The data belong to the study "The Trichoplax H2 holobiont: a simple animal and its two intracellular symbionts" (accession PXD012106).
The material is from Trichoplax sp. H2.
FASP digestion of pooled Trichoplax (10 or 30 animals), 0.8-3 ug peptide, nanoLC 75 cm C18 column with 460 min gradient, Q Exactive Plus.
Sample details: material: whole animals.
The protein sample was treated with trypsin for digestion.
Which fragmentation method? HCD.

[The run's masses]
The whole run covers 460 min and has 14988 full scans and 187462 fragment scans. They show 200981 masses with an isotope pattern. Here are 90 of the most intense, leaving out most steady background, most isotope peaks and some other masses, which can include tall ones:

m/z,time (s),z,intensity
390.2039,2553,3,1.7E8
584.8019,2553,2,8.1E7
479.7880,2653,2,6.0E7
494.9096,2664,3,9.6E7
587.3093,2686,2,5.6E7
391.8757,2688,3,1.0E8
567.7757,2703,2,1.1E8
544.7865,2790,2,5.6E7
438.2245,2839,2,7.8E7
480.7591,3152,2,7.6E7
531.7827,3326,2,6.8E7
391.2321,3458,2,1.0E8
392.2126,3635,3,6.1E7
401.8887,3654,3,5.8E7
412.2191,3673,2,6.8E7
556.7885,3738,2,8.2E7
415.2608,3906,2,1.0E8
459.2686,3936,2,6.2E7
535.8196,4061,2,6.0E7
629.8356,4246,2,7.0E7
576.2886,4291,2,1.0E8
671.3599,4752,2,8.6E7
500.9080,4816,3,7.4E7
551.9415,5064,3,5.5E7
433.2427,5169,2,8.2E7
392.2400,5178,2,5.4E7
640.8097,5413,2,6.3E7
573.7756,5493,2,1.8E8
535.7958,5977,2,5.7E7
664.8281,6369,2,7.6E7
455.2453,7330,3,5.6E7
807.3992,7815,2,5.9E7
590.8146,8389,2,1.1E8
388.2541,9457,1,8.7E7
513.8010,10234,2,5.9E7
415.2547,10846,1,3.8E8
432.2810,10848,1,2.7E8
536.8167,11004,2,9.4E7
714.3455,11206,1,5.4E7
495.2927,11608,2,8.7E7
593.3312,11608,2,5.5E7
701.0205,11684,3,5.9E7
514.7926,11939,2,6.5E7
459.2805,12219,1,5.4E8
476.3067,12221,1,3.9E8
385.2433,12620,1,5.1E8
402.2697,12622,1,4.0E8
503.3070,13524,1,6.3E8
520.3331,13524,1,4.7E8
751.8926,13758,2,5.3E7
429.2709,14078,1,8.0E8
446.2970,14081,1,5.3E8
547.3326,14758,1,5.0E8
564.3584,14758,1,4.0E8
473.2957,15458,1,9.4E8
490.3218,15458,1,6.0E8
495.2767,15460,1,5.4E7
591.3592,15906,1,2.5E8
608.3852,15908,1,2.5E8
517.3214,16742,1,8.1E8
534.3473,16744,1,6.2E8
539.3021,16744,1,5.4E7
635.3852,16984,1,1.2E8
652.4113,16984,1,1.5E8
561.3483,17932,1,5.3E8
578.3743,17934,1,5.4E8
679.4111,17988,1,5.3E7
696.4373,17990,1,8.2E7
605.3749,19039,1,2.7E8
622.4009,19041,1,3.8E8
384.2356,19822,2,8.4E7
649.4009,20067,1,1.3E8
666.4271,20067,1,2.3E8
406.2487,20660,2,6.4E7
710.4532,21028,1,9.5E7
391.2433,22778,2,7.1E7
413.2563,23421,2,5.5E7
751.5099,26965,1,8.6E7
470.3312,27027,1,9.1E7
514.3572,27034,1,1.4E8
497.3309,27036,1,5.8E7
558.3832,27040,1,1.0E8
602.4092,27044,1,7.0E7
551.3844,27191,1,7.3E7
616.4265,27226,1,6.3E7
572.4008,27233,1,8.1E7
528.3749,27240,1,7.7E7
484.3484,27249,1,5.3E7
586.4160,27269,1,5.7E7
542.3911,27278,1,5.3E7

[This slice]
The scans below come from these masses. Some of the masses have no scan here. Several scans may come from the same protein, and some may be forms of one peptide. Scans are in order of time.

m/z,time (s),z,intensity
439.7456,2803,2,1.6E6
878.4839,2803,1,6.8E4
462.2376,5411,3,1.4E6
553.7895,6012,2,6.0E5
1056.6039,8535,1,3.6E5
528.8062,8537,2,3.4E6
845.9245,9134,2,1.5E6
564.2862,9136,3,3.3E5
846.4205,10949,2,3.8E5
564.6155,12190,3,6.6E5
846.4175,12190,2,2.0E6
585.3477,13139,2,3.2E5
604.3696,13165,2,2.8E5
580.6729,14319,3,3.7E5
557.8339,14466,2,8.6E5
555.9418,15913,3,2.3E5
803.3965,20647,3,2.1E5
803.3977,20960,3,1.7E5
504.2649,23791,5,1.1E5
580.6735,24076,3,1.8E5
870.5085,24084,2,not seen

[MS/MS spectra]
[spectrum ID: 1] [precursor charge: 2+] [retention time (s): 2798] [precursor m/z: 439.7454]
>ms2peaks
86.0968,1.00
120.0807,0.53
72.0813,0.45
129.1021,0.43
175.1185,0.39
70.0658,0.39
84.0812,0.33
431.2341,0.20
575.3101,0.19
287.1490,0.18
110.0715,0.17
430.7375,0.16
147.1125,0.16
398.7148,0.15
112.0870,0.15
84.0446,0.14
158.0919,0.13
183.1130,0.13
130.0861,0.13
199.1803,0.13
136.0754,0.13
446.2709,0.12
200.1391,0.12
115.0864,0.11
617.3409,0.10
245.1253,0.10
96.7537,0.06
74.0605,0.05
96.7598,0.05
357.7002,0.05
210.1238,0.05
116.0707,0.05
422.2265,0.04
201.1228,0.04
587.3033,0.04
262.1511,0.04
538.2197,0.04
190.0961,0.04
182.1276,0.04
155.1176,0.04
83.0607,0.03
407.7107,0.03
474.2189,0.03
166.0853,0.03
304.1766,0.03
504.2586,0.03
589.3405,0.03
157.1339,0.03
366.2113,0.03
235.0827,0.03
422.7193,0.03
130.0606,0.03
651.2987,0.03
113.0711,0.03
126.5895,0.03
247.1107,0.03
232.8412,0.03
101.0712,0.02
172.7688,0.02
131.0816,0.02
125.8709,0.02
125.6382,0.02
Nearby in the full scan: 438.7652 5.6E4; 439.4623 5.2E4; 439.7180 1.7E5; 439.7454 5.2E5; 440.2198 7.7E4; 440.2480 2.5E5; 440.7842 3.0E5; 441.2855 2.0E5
Peptide: FREAISR
Match confidence: 99%
Source protein: Phosphoglycerate kinase (TRIADDRAFT_63295, B3RX85, Trichoplax adhaerens)
Peak assignments: imm(E-H2O) at 84.04, imm(L/I) at 86.10, imm(R-NH3) at 112.09, imm(F) at 120.08, y_1-NH3 at 158.09, y_1 at 175.12, internal IS-H2O at 183.11, internal IS at 201.12, y_2-NH3 at 245.13, y_2 at 262.15, b_2-NH3 at 287.15, b_2 at 304.18, y_6-NH3++ at 357.70, y_6++ at 366.21, parent-H2O++ at 430.74, parent-NH3++ at 431.23, y_4 at 446.27, b_4 at 504.26, y_5 at 575.31, b_5 at 617.34

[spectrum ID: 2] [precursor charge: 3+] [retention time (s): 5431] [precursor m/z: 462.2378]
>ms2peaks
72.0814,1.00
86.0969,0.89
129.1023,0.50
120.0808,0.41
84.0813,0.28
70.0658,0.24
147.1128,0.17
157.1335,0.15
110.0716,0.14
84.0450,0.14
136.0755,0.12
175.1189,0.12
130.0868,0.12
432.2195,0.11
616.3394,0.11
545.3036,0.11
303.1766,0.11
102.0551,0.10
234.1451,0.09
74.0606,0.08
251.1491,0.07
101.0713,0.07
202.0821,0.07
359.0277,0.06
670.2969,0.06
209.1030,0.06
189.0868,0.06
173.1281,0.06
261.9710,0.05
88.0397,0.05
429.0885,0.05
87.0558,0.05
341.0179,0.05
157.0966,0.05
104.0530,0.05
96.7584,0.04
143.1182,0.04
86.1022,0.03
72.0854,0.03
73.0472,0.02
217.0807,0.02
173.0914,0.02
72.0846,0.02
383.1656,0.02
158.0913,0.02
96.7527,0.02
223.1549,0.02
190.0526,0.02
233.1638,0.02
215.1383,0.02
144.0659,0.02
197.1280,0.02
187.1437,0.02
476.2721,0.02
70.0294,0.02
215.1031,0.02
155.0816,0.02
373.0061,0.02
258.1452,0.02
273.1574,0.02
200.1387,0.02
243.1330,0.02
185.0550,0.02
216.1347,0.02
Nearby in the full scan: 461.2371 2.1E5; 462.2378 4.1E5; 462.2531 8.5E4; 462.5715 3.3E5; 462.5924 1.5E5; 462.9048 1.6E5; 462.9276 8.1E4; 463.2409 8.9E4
Peptide: AHSSMVGVALEQR
Match confidence: 99%
Source protein: Phosphoglycerate kinase (TRIADDRAFT_63295, B3RX85, Trichoplax adhaerens)
Peak assignments: imm(V) at 72.08, imm(E-H2O) at 84.05, imm(L/I) at 86.10, imm(Q) at 101.07, imm(E) at 102.06, imm(M) at 104.05, imm(H) at 110.07, internal VG-CO at 129.10, internal VG at 157.10, y_1-NH3 at 158.09, y_1 at 175.12, b_2 at 209.10, internal LE-CO at 215.14, internal LE at 243.13, y_4++ at 273.16, y_2 at 303.18, b_4 at 383.17, y_3 at 432.22, y_4 at 545.30, y_5 at 616.34, b_7 at 670.30

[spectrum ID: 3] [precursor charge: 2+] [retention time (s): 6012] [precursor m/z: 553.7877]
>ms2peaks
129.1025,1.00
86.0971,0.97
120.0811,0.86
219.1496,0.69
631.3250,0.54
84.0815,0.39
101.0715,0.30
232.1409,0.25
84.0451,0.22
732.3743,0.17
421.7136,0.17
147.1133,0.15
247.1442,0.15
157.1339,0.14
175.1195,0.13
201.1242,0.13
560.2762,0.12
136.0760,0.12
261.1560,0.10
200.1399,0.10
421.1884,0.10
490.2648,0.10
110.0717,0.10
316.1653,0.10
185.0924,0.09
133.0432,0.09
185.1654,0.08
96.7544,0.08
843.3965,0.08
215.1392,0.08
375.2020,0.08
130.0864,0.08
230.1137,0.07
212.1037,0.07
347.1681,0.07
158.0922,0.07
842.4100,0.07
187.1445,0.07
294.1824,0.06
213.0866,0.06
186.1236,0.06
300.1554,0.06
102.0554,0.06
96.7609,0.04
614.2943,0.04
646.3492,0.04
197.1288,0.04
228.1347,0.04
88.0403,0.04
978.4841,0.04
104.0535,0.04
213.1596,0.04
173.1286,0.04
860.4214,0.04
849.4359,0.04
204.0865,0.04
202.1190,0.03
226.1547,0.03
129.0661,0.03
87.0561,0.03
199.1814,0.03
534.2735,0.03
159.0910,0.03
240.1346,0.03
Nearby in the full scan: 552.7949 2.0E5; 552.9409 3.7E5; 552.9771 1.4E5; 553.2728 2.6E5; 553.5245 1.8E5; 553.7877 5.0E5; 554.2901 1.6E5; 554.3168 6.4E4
Peptide: FVQTPLC(+57.02)NK
Match confidence: 99%
Source protein: CCR4-NOT transcription complex subunit 11 (TRIADDRAFT_50727, B3S5S5, Trichoplax adhaerens)
Peak assignments: imm(Q-NH3) at 84.05, imm(K-NH3) at 84.08, imm(L/I) at 86.10, imm(N) at 87.06, imm(Q) at 101.07, imm(F) at 120.08, y_1-H2O at 129.10, y_1-NH3 at 130.09, imm(C(cam)) at 133.04, y_1 at 147.11, internal VQ-CO at 200.14, internal QT-CO at 202.12, internal QT-H2O at 212.10, a_2 at 219.15, internal VQ at 228.13, internal QT at 230.11, b_2 at 247.14, y_2 at 261.16, y_5++ at 316.17, b_3 at 375.20, y_3 at 421.19, y_7-H2O++ at 421.71, y_4 at 534.27, y_5-NH3 at 614.29, y_5 at 631.33, y_6 at 732.37, y_7-H2O at 842.41, y_7-NH3 at 843.40, y_7 at 860.42

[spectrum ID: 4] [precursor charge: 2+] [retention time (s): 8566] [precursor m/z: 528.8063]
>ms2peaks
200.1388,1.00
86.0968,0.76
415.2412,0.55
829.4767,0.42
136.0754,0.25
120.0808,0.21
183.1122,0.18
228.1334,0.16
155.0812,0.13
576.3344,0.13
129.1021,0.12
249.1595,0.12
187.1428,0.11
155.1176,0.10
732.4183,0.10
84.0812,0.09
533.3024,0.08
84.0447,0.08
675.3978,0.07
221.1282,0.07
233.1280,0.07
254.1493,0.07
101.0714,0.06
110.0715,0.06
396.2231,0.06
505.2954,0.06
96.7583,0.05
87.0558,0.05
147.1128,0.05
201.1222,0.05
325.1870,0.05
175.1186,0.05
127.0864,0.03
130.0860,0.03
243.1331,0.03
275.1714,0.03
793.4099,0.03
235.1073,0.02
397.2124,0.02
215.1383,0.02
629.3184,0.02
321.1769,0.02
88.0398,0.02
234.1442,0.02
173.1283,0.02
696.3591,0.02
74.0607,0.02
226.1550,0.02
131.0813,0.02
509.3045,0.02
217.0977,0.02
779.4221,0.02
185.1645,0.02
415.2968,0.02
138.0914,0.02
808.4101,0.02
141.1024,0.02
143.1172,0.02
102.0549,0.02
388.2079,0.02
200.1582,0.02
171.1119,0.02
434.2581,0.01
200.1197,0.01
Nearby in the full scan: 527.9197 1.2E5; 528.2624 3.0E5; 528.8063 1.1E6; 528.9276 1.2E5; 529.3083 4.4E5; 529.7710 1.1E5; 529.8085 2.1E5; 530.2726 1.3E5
Peptide: NLPGVAALSSK
Match confidence: 99%
Source protein: Phosphoglycerate kinase (TRIADDRAFT_63295, B3RX85, Trichoplax adhaerens)
Peak assignments: imm(K-NH3) at 84.08, imm(L/I) at 86.10, a_1 at 87.06, internal PG-CO at 127.09, y_1-H2O at 129.10, y_1-NH3 at 130.09, internal VA-CO at 143.12, y_1 at 147.11, internal PG at 155.08, internal VA at 171.11, internal LS-CO at 173.13, internal LS-H2O at 183.11, a_2 at 200.14, internal LS at 201.12, b_2 at 228.13, y_2 at 234.14, internal PGV at 254.15, y_3 at 321.18, b_3 at 325.19, internal PGVAA at 396.22, y_9++ at 415.24, y_4 at 434.26, y_5 at 505.30, internal PGVAAL at 509.30, y_6 at 576.33, y_7 at 675.40, y_8 at 732.42, y_9 at 829.48

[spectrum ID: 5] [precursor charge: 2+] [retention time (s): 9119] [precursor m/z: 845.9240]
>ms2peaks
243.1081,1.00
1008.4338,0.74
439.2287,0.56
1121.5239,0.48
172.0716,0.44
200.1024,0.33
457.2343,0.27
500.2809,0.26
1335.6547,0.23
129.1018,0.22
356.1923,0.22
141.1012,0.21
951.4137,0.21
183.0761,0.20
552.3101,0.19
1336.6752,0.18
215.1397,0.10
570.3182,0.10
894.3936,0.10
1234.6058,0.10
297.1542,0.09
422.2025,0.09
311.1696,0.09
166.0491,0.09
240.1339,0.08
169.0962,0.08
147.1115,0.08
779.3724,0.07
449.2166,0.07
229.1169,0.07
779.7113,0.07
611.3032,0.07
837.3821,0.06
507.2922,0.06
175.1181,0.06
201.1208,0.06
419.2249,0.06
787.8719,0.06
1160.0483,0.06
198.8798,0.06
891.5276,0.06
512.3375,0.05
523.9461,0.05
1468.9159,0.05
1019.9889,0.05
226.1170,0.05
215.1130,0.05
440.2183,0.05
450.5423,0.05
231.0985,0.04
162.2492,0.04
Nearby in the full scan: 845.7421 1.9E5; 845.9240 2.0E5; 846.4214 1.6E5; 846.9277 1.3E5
Peptide: NGAITIIGGGDTATC(+57.02)AAK
Match confidence: 99%
Source protein: Phosphoglycerate kinase (TRIADDRAFT_63295, B3RX85, Trichoplax adhaerens)
Peak assignments: y_1-H2O at 129.10, y_1 at 147.11, b_2 at 172.07, y_2-NH3 at 201.12, a_3 at 215.11, internal IT at 215.14, b_3 at 243.11, b_4 at 356.19, b_5-H2O at 439.23, b_5-NH3 at 440.22, y_4 at 449.22, b_5 at 457.23, b_6-H2O at 552.31, b_6 at 570.32, y_8 at 837.38, y_9 at 894.39, y_10 at 951.41, y_11 at 1008.43, y_12 at 1121.52, y_13 at 1234.61, y_14 at 1335.65

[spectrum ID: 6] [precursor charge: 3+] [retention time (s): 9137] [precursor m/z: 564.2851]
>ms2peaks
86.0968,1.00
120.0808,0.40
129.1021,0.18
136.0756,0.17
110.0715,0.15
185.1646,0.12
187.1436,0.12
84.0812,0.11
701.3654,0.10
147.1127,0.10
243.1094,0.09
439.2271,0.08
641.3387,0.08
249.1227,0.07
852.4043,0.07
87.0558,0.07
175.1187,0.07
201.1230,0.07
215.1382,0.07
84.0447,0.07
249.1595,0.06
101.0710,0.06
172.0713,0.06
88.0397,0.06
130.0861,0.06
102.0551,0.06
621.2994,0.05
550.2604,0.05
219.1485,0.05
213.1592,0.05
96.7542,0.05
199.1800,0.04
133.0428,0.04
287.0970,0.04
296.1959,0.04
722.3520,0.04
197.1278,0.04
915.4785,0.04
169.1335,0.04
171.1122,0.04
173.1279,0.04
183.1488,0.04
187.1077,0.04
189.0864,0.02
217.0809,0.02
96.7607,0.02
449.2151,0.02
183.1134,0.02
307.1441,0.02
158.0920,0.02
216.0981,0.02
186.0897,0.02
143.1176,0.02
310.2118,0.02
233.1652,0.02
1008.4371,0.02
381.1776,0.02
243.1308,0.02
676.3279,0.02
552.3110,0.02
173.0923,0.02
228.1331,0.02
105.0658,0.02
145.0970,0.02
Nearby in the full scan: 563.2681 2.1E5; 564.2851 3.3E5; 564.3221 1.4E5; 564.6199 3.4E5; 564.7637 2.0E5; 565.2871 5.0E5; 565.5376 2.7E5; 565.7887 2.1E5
Same neutral mass as scan 5, at another charge and at about the same time. Shared peaks include that scan's b_2, b_3, y_1, y_4 and y_11.
Peptide: NGAITIIGGGDTATC(+57.02)AAK
Match confidence: 99%
Source protein: Phosphoglycerate kinase (TRIADDRAFT_63295, B3RX85, Trichoplax adhaerens)
Peak assignments: imm(K-NH3) at 84.08, imm(L/I) at 86.10, a_1 at 87.06, imm(D) at 88.04, y_1-H2O at 129.10, y_1-NH3 at 130.09, imm(C(cam)) at 133.04, y_3++ at 145.10, y_1 at 147.11, b_2 at 172.07, y_2-NH3 at 201.12, internal IGG at 228.13, b_3 at 243.11, internal GGGD at 287.10, b_5-H2O at 439.23, y_4 at 449.22, y_5 at 550.26, b_6-H2O at 552.31, y_6 at 621.30, y_7 at 722.35, y_11 at 1008.44

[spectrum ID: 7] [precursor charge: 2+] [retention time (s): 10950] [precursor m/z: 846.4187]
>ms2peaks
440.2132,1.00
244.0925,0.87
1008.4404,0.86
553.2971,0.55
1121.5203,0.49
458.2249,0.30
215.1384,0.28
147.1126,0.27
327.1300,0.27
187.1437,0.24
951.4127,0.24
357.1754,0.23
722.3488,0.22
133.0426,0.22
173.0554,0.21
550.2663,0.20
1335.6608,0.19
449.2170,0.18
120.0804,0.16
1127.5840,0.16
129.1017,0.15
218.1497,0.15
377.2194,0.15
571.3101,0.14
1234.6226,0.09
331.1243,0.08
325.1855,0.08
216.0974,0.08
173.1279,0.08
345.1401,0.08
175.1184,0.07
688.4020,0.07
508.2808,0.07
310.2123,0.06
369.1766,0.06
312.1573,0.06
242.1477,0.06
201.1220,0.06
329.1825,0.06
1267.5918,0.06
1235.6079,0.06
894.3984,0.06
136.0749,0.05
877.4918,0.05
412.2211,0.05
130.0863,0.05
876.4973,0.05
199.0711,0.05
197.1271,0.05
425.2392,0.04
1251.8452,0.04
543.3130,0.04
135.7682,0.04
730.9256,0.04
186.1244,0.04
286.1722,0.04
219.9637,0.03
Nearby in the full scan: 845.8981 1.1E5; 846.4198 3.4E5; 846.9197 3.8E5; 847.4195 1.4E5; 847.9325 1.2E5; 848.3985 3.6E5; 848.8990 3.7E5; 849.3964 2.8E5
Against scan 6, the neutral mass is about 0.99 Da heavier. The peaks in common include scan 6's y_1, y_4, y_5, y_7 and y_11. Moved by the same mass: that scan's b_2 to 173.06, b_3 to 244.09.
Peptide: N(+0.98)GAITIIGGGDTATC(+57.02)AAK
Match confidence: 99%
Source protein: Phosphoglycerate kinase (TRIADDRAFT_63295, B3RX85, Trichoplax adhaerens)
Peak assignments: y_1-H2O at 129.10, y_1-NH3 at 130.09, imm(C(cam)) at 133.04, y_1 at 147.11, b_2 at 173.06, internal IT-CO at 187.14, internal IT-H2O at 197.13, y_2-NH3 at 201.12, internal IT at 215.14, a_3 at 216.10, y_2 at 218.15, internal GAI at 242.15, b_3 at 244.09, a_4 at 329.18, internal GGDT at 331.12, internal GDTA at 345.14, b_4 at 357.18, b_5-H2O at 440.21, y_4 at 449.22, b_5 at 458.22, a_6 at 543.31, y_5 at 550.27, b_6-H2O at 553.30, b_6 at 571.31, y_7 at 722.35, y_9 at 894.40, y_10 at 951.41, y_11 at 1008.44, y_12 at 1121.52, y_14 at 1335.66

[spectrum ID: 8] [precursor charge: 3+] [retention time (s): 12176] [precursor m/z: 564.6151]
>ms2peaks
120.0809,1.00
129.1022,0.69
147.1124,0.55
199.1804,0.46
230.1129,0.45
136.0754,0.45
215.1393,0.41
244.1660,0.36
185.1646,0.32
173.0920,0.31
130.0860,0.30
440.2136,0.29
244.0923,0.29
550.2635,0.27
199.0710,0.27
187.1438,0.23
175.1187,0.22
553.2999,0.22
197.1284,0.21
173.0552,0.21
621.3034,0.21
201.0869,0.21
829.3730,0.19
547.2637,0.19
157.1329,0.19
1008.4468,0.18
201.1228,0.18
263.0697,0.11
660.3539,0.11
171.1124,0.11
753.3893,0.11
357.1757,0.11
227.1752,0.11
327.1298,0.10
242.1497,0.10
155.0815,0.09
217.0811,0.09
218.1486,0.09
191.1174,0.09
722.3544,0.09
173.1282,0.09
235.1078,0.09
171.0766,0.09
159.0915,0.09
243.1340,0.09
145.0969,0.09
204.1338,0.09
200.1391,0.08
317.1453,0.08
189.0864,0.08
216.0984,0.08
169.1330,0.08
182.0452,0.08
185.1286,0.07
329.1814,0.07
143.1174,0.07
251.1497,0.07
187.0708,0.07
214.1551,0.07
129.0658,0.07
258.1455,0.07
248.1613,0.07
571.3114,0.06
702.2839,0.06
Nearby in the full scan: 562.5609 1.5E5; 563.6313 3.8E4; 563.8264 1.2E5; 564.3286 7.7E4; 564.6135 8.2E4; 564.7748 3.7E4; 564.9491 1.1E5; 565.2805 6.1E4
Same neutral mass as scan 7, at another charge, but 20 min later. Recurring here: scan 7's b_3, b_4, b_6, y_1, y_2, y_5, y_7 and y_11.
Peptide: N(+0.98)GAITIIGGGDTATC(+57.02)AAK
Match confidence: 98%
Source protein: Phosphoglycerate kinase (TRIADDRAFT_63295, B3RX85, Trichoplax adhaerens)
Peak assignments: y_1-H2O at 129.10, y_1-NH3 at 130.09, y_3++ at 145.10, y_1 at 147.11, b_2 at 173.06, y_2-H2O at 200.14, y_2-NH3 at 201.12, a_3 at 216.10, y_2 at 218.15, internal GAI at 242.15, b_3 at 244.09, a_4 at 329.18, b_4 at 357.18, b_5-H2O at 440.21, y_5 at 550.26, b_6-H2O at 553.30, b_6 at 571.31, y_6 at 621.30, y_7 at 722.35, y_11 at 1008.45

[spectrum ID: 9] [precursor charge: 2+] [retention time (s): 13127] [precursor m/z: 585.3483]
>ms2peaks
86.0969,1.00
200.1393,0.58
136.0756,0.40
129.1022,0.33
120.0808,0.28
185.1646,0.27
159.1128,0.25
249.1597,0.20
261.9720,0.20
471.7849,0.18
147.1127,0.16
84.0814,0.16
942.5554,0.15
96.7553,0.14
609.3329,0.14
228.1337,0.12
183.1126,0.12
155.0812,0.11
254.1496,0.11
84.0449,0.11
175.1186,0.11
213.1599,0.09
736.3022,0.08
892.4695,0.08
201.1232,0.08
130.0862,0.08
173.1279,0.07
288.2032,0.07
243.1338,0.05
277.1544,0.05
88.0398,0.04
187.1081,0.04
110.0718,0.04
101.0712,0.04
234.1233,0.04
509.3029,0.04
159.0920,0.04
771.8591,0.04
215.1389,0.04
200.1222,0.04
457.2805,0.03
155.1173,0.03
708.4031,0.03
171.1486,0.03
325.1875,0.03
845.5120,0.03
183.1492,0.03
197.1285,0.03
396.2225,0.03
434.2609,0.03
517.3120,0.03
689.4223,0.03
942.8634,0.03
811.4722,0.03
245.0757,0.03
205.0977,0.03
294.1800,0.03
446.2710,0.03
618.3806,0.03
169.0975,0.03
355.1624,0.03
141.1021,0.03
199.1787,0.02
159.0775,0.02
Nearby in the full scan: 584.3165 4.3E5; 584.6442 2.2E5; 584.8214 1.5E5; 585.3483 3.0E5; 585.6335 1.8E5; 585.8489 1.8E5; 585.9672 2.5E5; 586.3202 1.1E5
Relative to scan 4, this peptide measures about 113.08 Da heavier. Shared peaks include scan 4's b_2 and b_3. Shifted by that mass: that scan's y_3 to 434.26 (y_4 here), y_5 to 618.38 (y_6 here), y_6 to 689.42 (y_7 here), y_8 to 845.51 (y_9 here), y_9 to 942.56 (y_10 here).
Peptide: NLPGVAALSSKL
Match confidence: 90%
Source protein: Phosphoglycerate kinase (TRIADDRAFT_63295, B3RX85, Trichoplax adhaerens)
Peak assignments: imm(K-NH3) at 84.08, imm(L/I) at 86.10, a_2 at 200.14, b_2 at 228.13, internal PGV at 254.15, b_3 at 325.19, internal PGVAA at 396.22, y_4 at 434.26, y_10++ at 471.78, y_6 at 618.38, y_7 at 689.42, y_9 at 845.51, y_10 at 942.56

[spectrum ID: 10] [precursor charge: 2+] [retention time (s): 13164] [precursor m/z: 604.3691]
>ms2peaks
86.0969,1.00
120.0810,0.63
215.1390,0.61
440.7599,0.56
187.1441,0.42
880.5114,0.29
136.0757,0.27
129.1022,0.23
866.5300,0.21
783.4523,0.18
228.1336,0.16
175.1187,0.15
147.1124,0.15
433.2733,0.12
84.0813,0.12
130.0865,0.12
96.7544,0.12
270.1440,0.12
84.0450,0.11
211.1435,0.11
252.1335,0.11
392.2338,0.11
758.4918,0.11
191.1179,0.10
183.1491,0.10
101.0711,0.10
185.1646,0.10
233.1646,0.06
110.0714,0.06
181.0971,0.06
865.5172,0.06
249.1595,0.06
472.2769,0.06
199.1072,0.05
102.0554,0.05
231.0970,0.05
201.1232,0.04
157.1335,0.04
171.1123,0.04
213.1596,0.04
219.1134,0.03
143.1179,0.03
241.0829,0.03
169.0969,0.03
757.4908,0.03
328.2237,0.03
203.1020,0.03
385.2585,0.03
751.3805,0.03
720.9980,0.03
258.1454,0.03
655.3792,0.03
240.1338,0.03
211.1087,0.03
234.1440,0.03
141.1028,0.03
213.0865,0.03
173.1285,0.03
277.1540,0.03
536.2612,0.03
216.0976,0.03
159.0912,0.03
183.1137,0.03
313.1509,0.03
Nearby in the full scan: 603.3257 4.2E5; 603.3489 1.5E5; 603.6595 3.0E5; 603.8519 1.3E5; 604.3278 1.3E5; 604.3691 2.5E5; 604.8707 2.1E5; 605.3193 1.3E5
Peptide: TLLPPLTPVEK
Match confidence: 99%
Source protein: CCR4-NOT transcription complex subunit 11 (TRIADDRAFT_50727, B3S5S5, Trichoplax adhaerens)
Peak assignments: imm(E-H2O) at 84.05, imm(K-NH3) at 84.08, imm(L/I) at 86.10, imm(E) at 102.06, y_1-H2O at 129.10, y_1-NH3 at 130.09, y_1 at 147.11, internal TP-CO at 171.11, internal TP-H2O at 181.10, internal LP-CO at 183.15, a_2 at 187.14, internal TP at 199.11, internal LP at 211.14, b_2 at 215.14, y_2-H2O at 258.15, b_3 at 328.22, y_7++ at 392.23, y_8++ at 440.76, y_4 at 472.28, y_7 at 783.45, y_8 at 880.51

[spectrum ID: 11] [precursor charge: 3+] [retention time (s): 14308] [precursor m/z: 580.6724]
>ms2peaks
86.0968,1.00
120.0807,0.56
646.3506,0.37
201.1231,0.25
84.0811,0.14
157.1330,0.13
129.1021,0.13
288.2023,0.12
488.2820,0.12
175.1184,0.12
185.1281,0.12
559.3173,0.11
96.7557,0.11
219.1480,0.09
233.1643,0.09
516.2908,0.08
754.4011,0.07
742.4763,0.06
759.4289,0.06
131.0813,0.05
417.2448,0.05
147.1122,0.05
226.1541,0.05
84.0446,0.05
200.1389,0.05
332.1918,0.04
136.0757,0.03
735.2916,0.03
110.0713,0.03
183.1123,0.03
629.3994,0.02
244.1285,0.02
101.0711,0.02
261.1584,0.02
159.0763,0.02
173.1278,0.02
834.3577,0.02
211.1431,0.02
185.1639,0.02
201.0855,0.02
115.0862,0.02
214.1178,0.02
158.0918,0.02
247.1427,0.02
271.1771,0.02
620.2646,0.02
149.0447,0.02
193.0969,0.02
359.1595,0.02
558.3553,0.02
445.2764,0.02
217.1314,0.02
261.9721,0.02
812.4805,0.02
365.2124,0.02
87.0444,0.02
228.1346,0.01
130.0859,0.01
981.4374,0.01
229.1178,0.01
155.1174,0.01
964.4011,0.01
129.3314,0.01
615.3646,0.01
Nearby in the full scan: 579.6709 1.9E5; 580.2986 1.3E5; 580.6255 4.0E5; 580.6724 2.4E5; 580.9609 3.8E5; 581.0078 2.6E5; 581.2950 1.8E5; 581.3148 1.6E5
Peptide: ALESPKQPFLAILGGAK
Match confidence: 99%
Source protein: Phosphoglycerate kinase (TRIADDRAFT_63295, B3RX85, Trichoplax adhaerens)
Peak assignments: imm(E-H2O) at 84.04, imm(K-NH3) at 84.08, imm(L/I) at 86.10, imm(Q) at 101.07, imm(F) at 120.08, y_1-H2O at 129.10, y_1-NH3 at 130.09, y_1 at 147.11, a_2 at 157.13, b_2 at 185.13, y_2-H2O at 200.14, y_2-NH3 at 201.12, internal PK at 226.15, internal LGG at 228.13, internal FL-CO at 233.16, internal FL at 261.16, y_4 at 332.19, y_5 at 445.28, y_6 at 558.36, y_7 at 629.40, y_8 at 742.48, b_7 at 754.40

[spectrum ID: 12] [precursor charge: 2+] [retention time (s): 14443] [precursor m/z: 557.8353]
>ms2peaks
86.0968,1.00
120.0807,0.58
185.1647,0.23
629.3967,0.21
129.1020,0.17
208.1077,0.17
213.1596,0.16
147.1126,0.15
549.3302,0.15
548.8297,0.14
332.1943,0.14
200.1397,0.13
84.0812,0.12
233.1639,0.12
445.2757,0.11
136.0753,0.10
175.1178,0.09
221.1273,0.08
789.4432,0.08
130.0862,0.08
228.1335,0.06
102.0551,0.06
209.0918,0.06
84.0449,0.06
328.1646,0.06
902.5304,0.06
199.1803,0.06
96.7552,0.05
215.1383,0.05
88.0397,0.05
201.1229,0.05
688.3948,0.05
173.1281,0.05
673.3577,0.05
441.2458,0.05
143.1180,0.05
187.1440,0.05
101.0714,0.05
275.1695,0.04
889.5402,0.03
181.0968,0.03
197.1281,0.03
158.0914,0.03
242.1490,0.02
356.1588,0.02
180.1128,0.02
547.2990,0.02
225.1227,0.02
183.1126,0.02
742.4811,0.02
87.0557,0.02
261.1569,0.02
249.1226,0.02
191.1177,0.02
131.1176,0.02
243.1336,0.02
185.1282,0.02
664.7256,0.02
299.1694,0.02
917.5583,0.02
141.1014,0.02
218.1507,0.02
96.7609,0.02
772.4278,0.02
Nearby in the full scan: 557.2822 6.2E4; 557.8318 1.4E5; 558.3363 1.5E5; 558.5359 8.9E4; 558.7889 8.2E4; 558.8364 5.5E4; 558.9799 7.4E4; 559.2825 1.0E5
Compared with scan 11, the neutral mass is about 625.34 Da lighter. Recurring here: that scan's y_1, y_4, y_5, y_7 and y_8.
Peptide: QPFLAILGGAK
Match confidence: 99%
Source protein: Phosphoglycerate kinase (TRIADDRAFT_63295, B3RX85, Trichoplax adhaerens)
Peak assignments: imm(Q-NH3) at 84.04, imm(K-NH3) at 84.08, imm(L/I) at 86.10, a_1 at 101.07, imm(F) at 120.08, y_1-H2O at 129.10, y_1-NH3 at 130.09, y_1 at 147.11, internal LA at 185.13, y_2-H2O at 200.14, y_2-NH3 at 201.12, b_2-H2O at 208.11, b_2-NH3 at 209.09, y_2 at 218.15, internal LGG at 228.13, internal FL-CO at 233.16, internal FL at 261.16, y_3 at 275.17, internal LGGA at 299.17, y_4 at 332.19, b_3-NH3 at 356.16, y_5 at 445.28, parent-H2O++ at 548.83, parent-NH3++ at 549.33, y_7 at 629.40, y_8 at 742.48, y_9 at 889.54

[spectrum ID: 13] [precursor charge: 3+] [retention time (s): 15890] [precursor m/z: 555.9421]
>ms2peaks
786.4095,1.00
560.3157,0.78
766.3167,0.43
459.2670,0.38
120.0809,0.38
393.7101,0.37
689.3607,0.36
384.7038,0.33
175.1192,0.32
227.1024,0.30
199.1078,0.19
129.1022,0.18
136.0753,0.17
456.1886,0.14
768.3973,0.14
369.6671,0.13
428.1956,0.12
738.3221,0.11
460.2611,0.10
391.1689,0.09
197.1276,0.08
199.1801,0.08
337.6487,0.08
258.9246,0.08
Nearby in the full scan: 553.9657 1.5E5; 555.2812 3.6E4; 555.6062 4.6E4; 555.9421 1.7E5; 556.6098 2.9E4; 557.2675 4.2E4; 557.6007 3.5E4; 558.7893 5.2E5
Peptide: none found

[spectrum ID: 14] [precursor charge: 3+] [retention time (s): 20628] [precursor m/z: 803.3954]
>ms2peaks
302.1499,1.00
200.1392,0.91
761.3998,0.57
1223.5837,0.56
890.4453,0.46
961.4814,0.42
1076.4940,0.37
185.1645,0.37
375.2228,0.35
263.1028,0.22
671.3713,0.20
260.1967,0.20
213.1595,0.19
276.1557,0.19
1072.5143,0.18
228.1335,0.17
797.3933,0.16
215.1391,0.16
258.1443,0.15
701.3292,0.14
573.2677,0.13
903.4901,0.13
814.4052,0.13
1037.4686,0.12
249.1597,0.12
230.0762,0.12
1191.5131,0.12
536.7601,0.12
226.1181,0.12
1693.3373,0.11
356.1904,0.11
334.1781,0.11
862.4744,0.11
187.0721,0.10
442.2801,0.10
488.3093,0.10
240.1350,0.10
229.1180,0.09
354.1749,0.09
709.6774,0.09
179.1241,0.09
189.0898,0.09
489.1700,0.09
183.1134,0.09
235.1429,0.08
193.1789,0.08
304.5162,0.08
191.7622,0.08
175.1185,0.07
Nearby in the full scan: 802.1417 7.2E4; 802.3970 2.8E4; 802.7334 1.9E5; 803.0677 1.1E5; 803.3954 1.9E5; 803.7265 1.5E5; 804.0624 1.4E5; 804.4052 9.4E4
Peptide: VLDNMQIGNSLFDAEGSEIVEK
Match confidence: 99%
Source protein: Phosphoglycerate kinase (TRIADDRAFT_63295, B3RX85, Trichoplax adhaerens)
Peak assignments: a_2 at 185.16, internal DA at 187.07, b_2 at 213.16, internal LD at 229.12, internal DN at 230.08, y_2-H2O at 258.14, internal FD at 263.10, y_2 at 276.16, y_3 at 375.22, y_4 at 488.31, b_5 at 573.27, b_6 at 701.33, y_7 at 761.40, parent-H2O+++ at 797.39, b_7 at 814.41, y_8 at 890.45, y_9 at 961.48, b_10 at 1072.51, y_10 at 1076.49, y_11 at 1223.58

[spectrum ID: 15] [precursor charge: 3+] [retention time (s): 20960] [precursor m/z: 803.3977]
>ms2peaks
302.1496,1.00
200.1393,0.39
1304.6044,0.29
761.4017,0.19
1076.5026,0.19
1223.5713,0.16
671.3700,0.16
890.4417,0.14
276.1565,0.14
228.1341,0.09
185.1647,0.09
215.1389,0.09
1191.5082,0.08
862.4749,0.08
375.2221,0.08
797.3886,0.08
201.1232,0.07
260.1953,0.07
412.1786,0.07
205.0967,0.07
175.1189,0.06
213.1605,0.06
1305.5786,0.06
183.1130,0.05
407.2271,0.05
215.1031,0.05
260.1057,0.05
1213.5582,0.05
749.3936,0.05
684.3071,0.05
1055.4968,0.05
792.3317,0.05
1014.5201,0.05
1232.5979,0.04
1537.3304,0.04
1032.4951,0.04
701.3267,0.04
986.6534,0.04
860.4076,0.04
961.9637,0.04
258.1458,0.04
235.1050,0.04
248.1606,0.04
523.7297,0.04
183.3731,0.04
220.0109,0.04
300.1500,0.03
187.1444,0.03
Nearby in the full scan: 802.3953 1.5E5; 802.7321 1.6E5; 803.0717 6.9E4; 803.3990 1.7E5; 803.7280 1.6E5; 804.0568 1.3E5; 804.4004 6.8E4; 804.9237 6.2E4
Same precursor as scan 14, but 6 min later. The peaks in common include scan 14's b_2, b_6, y_2, y_3, y_7, y_8, y_10 and y_11.
Peptide: VLDNMQIGNSLFDAEGSEIVEK
Match confidence: 90%
Source protein: Phosphoglycerate kinase (TRIADDRAFT_63295, B3RX85, Trichoplax adhaerens)
Peak assignments: a_2 at 185.16, b_2 at 213.16, y_2-H2O at 258.15, y_2 at 276.16, y_3 at 375.22, b_6-NH3 at 684.31, b_6 at 701.33, y_7 at 761.40, parent-H2O+++ at 797.39, y_8 at 890.44, y_10 at 1076.50, y_11 at 1223.57

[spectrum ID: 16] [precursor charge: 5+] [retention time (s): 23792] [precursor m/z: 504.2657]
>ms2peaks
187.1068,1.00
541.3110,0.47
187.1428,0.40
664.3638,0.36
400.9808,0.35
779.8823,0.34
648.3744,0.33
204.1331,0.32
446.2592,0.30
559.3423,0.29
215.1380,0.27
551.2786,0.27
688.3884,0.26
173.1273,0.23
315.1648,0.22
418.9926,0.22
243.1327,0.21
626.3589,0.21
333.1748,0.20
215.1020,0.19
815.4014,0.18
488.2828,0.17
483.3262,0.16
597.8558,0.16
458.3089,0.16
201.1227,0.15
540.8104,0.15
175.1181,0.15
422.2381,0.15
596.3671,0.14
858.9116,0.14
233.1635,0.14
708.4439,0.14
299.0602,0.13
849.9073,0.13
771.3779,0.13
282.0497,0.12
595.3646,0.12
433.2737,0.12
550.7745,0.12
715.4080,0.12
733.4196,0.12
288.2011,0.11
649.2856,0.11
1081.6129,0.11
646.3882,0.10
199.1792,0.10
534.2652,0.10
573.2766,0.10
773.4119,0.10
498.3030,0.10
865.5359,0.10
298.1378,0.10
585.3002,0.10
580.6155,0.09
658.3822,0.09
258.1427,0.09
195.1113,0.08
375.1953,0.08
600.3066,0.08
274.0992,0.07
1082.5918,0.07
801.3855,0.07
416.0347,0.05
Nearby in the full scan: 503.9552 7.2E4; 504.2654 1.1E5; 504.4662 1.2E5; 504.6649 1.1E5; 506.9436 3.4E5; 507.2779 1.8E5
Peptide: FRTEDKVSHVSTGGGASLELLEGK
Match confidence: 99%
Source protein: Phosphoglycerate kinase (TRIADDRAFT_63295, B3RX85, Trichoplax adhaerens)
Peak assignments: y_2-NH3 at 187.11, y_2 at 204.13, y_3-H2O at 315.16, y_3 at 333.17, y_4 at 446.26, b_4 at 534.27, b_9++ at 550.77, y_5 at 559.34, b_10++ at 600.31, b_5 at 649.29, y_6 at 688.39, b_15-NH3++ at 771.38, b_15++ at 779.88, b_16++ at 815.40, b_17-H2O++ at 849.91, b_17++ at 858.91

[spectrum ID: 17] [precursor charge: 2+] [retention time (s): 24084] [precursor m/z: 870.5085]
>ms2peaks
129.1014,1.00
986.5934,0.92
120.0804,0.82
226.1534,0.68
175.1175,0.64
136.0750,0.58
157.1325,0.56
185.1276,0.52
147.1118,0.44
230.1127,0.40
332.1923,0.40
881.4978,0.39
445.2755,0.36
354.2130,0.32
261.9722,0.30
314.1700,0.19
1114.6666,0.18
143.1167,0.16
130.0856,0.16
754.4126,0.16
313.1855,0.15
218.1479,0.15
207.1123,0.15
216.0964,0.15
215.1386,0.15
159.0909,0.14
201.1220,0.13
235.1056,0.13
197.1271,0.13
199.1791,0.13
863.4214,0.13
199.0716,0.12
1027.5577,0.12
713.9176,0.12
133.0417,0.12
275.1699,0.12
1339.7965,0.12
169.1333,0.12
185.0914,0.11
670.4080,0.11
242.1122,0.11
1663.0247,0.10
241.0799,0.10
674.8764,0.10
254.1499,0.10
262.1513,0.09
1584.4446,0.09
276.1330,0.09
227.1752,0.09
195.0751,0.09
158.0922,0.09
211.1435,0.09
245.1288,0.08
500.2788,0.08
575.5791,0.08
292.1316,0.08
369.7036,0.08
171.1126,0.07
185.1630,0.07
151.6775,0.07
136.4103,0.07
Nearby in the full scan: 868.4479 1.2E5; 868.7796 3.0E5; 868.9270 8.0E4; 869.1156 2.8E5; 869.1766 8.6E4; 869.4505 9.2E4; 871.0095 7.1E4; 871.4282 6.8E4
Same neutral mass as scan 11, at another charge, but 163 min later. The peaks in common include scan 11's b_2, b_7, y_1, y_4 and y_5.
Peptide: ALESPKQPFLAILGGAK
Match confidence: 99%
Source protein: Phosphoglycerate kinase (TRIADDRAFT_63295, B3RX85, Trichoplax adhaerens)
Peak assignments: imm(F) at 120.08, y_1-H2O at 129.10, y_1-NH3 at 130.09, internal LG-CO at 143.12, y_1 at 147.11, a_2 at 157.13, internal LG at 171.11, internal SP at 185.09, b_2 at 185.13, internal IL-CO at 199.18, y_2-NH3 at 201.12, y_2 at 218.15, internal PK at 226.15, internal IL at 227.18, internal PF at 245.13, y_3 at 275.17, internal SPK at 313.19, b_3 at 314.17, y_4 at 332.19, internal PKQ at 354.21, y_5 at 445.28, y_13++ at 670.41, y_14++ at 713.92, b_7 at 754.41, y_10 at 986.59, y_11 at 1114.67, y_13 at 1339.80

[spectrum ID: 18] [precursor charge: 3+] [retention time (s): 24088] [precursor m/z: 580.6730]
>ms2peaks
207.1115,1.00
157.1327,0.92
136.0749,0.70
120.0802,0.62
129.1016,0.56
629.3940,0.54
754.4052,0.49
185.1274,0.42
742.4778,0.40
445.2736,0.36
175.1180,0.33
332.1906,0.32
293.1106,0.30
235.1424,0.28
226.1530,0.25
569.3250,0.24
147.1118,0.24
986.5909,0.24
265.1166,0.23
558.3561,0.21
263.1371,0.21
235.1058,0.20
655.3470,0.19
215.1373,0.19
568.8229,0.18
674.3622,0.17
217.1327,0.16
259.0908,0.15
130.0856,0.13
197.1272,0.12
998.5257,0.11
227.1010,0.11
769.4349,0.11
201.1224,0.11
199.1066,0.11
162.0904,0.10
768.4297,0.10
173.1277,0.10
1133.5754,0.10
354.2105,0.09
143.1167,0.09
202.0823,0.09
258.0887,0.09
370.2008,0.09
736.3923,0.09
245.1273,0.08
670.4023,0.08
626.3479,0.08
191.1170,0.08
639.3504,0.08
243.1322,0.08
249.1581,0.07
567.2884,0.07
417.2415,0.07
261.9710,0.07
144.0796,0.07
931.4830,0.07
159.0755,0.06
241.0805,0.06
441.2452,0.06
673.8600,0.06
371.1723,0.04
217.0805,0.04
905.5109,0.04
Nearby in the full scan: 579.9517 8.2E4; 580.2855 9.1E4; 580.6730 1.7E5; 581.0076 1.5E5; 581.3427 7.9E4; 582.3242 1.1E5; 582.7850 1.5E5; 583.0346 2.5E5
Same precursor as scan 11, but 163 min later. The peaks in common include scan 11's b_2, b_7, y_1, y_4, y_5, y_6, y_7 and y_8.
Peptide: ALESPKQPFLAILGGAK
Match confidence: 99%
Source protein: Phosphoglycerate kinase (TRIADDRAFT_63295, B3RX85, Trichoplax adhaerens)
Peak assignments: imm(F) at 120.08, y_1-H2O at 129.10, y_1-NH3 at 130.09, y_1 at 147.11, a_2 at 157.13, b_2 at 185.13, y_2-NH3 at 201.12, internal LE-CO at 215.14, internal ES at 217.08, internal PF-CO at 217.13, internal PK at 226.15, internal LE at 243.13, internal PF at 245.13, y_4 at 332.19, internal PKQ at 354.21, internal SPKQ at 441.25, y_5 at 445.27, y_6 at 558.36, b_6 at 626.35, y_7 at 629.39, y_13++ at 670.40, b_7-H2O at 736.39, y_8 at 742.48, b_7 at 754.41, y_15-H2O++ at 769.43, y_10 at 986.59, b_9 at 998.53

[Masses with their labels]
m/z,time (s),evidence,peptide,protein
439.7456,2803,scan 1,FREAISR,Phosphoglycerate kinase (B3RX85)
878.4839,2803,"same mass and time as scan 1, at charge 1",FREAISR,Phosphoglycerate kinase (B3RX85)
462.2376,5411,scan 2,AHSSMVGVALEQR,Phosphoglycerate kinase (B3RX85)
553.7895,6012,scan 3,FVQTPLC(+57.02)NK,CCR4-NOT transcription complex subunit 11 (B3S5S5)
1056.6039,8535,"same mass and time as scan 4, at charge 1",NLPGVAALSSK,Phosphoglycerate kinase (B3RX85)
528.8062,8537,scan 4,NLPGVAALSSK,Phosphoglycerate kinase (B3RX85)
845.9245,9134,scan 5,NGAITIIGGGDTATC(+57.02)AAK,Phosphoglycerate kinase (B3RX85)
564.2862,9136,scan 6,NGAITIIGGGDTATC(+57.02)AAK,Phosphoglycerate kinase (B3RX85)
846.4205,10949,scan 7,N(+0.98)GAITIIGGGDTATC(+57.02)AAK,Phosphoglycerate kinase (B3RX85)
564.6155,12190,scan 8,N(+0.98)GAITIIGGGDTATC(+57.02)AAK,Phosphoglycerate kinase (B3RX85)
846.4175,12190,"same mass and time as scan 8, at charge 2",N(+0.98)GAITIIGGGDTATC(+57.02)AAK,Phosphoglycerate kinase (B3RX85)
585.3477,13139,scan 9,NLPGVAALSSKL,Phosphoglycerate kinase (B3RX85)
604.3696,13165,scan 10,TLLPPLTPVEK,CCR4-NOT transcription complex subunit 11 (B3S5S5)
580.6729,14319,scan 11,ALESPKQPFLAILGGAK,Phosphoglycerate kinase (B3RX85)
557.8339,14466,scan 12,QPFLAILGGAK,Phosphoglycerate kinase (B3RX85)
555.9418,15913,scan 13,unknown,-
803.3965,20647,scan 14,VLDNMQIGNSLFDAEGSEIVEK,Phosphoglycerate kinase (B3RX85)
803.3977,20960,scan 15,VLDNMQIGNSLFDAEGSEIVEK,Phosphoglycerate kinase (B3RX85)
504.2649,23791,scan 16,FRTEDKVSHVSTGGGASLELLEGK,Phosphoglycerate kinase (B3RX85)
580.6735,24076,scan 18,ALESPKQPFLAILGGAK,Phosphoglycerate kinase (B3RX85)
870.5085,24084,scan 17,ALESPKQPFLAILGGAK,Phosphoglycerate kinase (B3RX85)

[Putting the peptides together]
- Scans 1, 2, 4, 5, 6, 7, 8, 9, 11, 12, 14, 15, 16, 17 and 18: 9 peptides of Phosphoglycerate kinase (TRIADDRAFT_63295, B3RX85, Trichoplax adhaerens). These scans cover residues 169-181, 197-213, 244-265, 321-327 and 362-415 of its 415 residues.
- Scans 3 and 10: 2 peptides of CCR4-NOT transcription complex subunit 11 (TRIADDRAFT_50727, B3S5S5, Trichoplax adhaerens). These scans cover residues 108-118 and 165-173 of its 449 residues.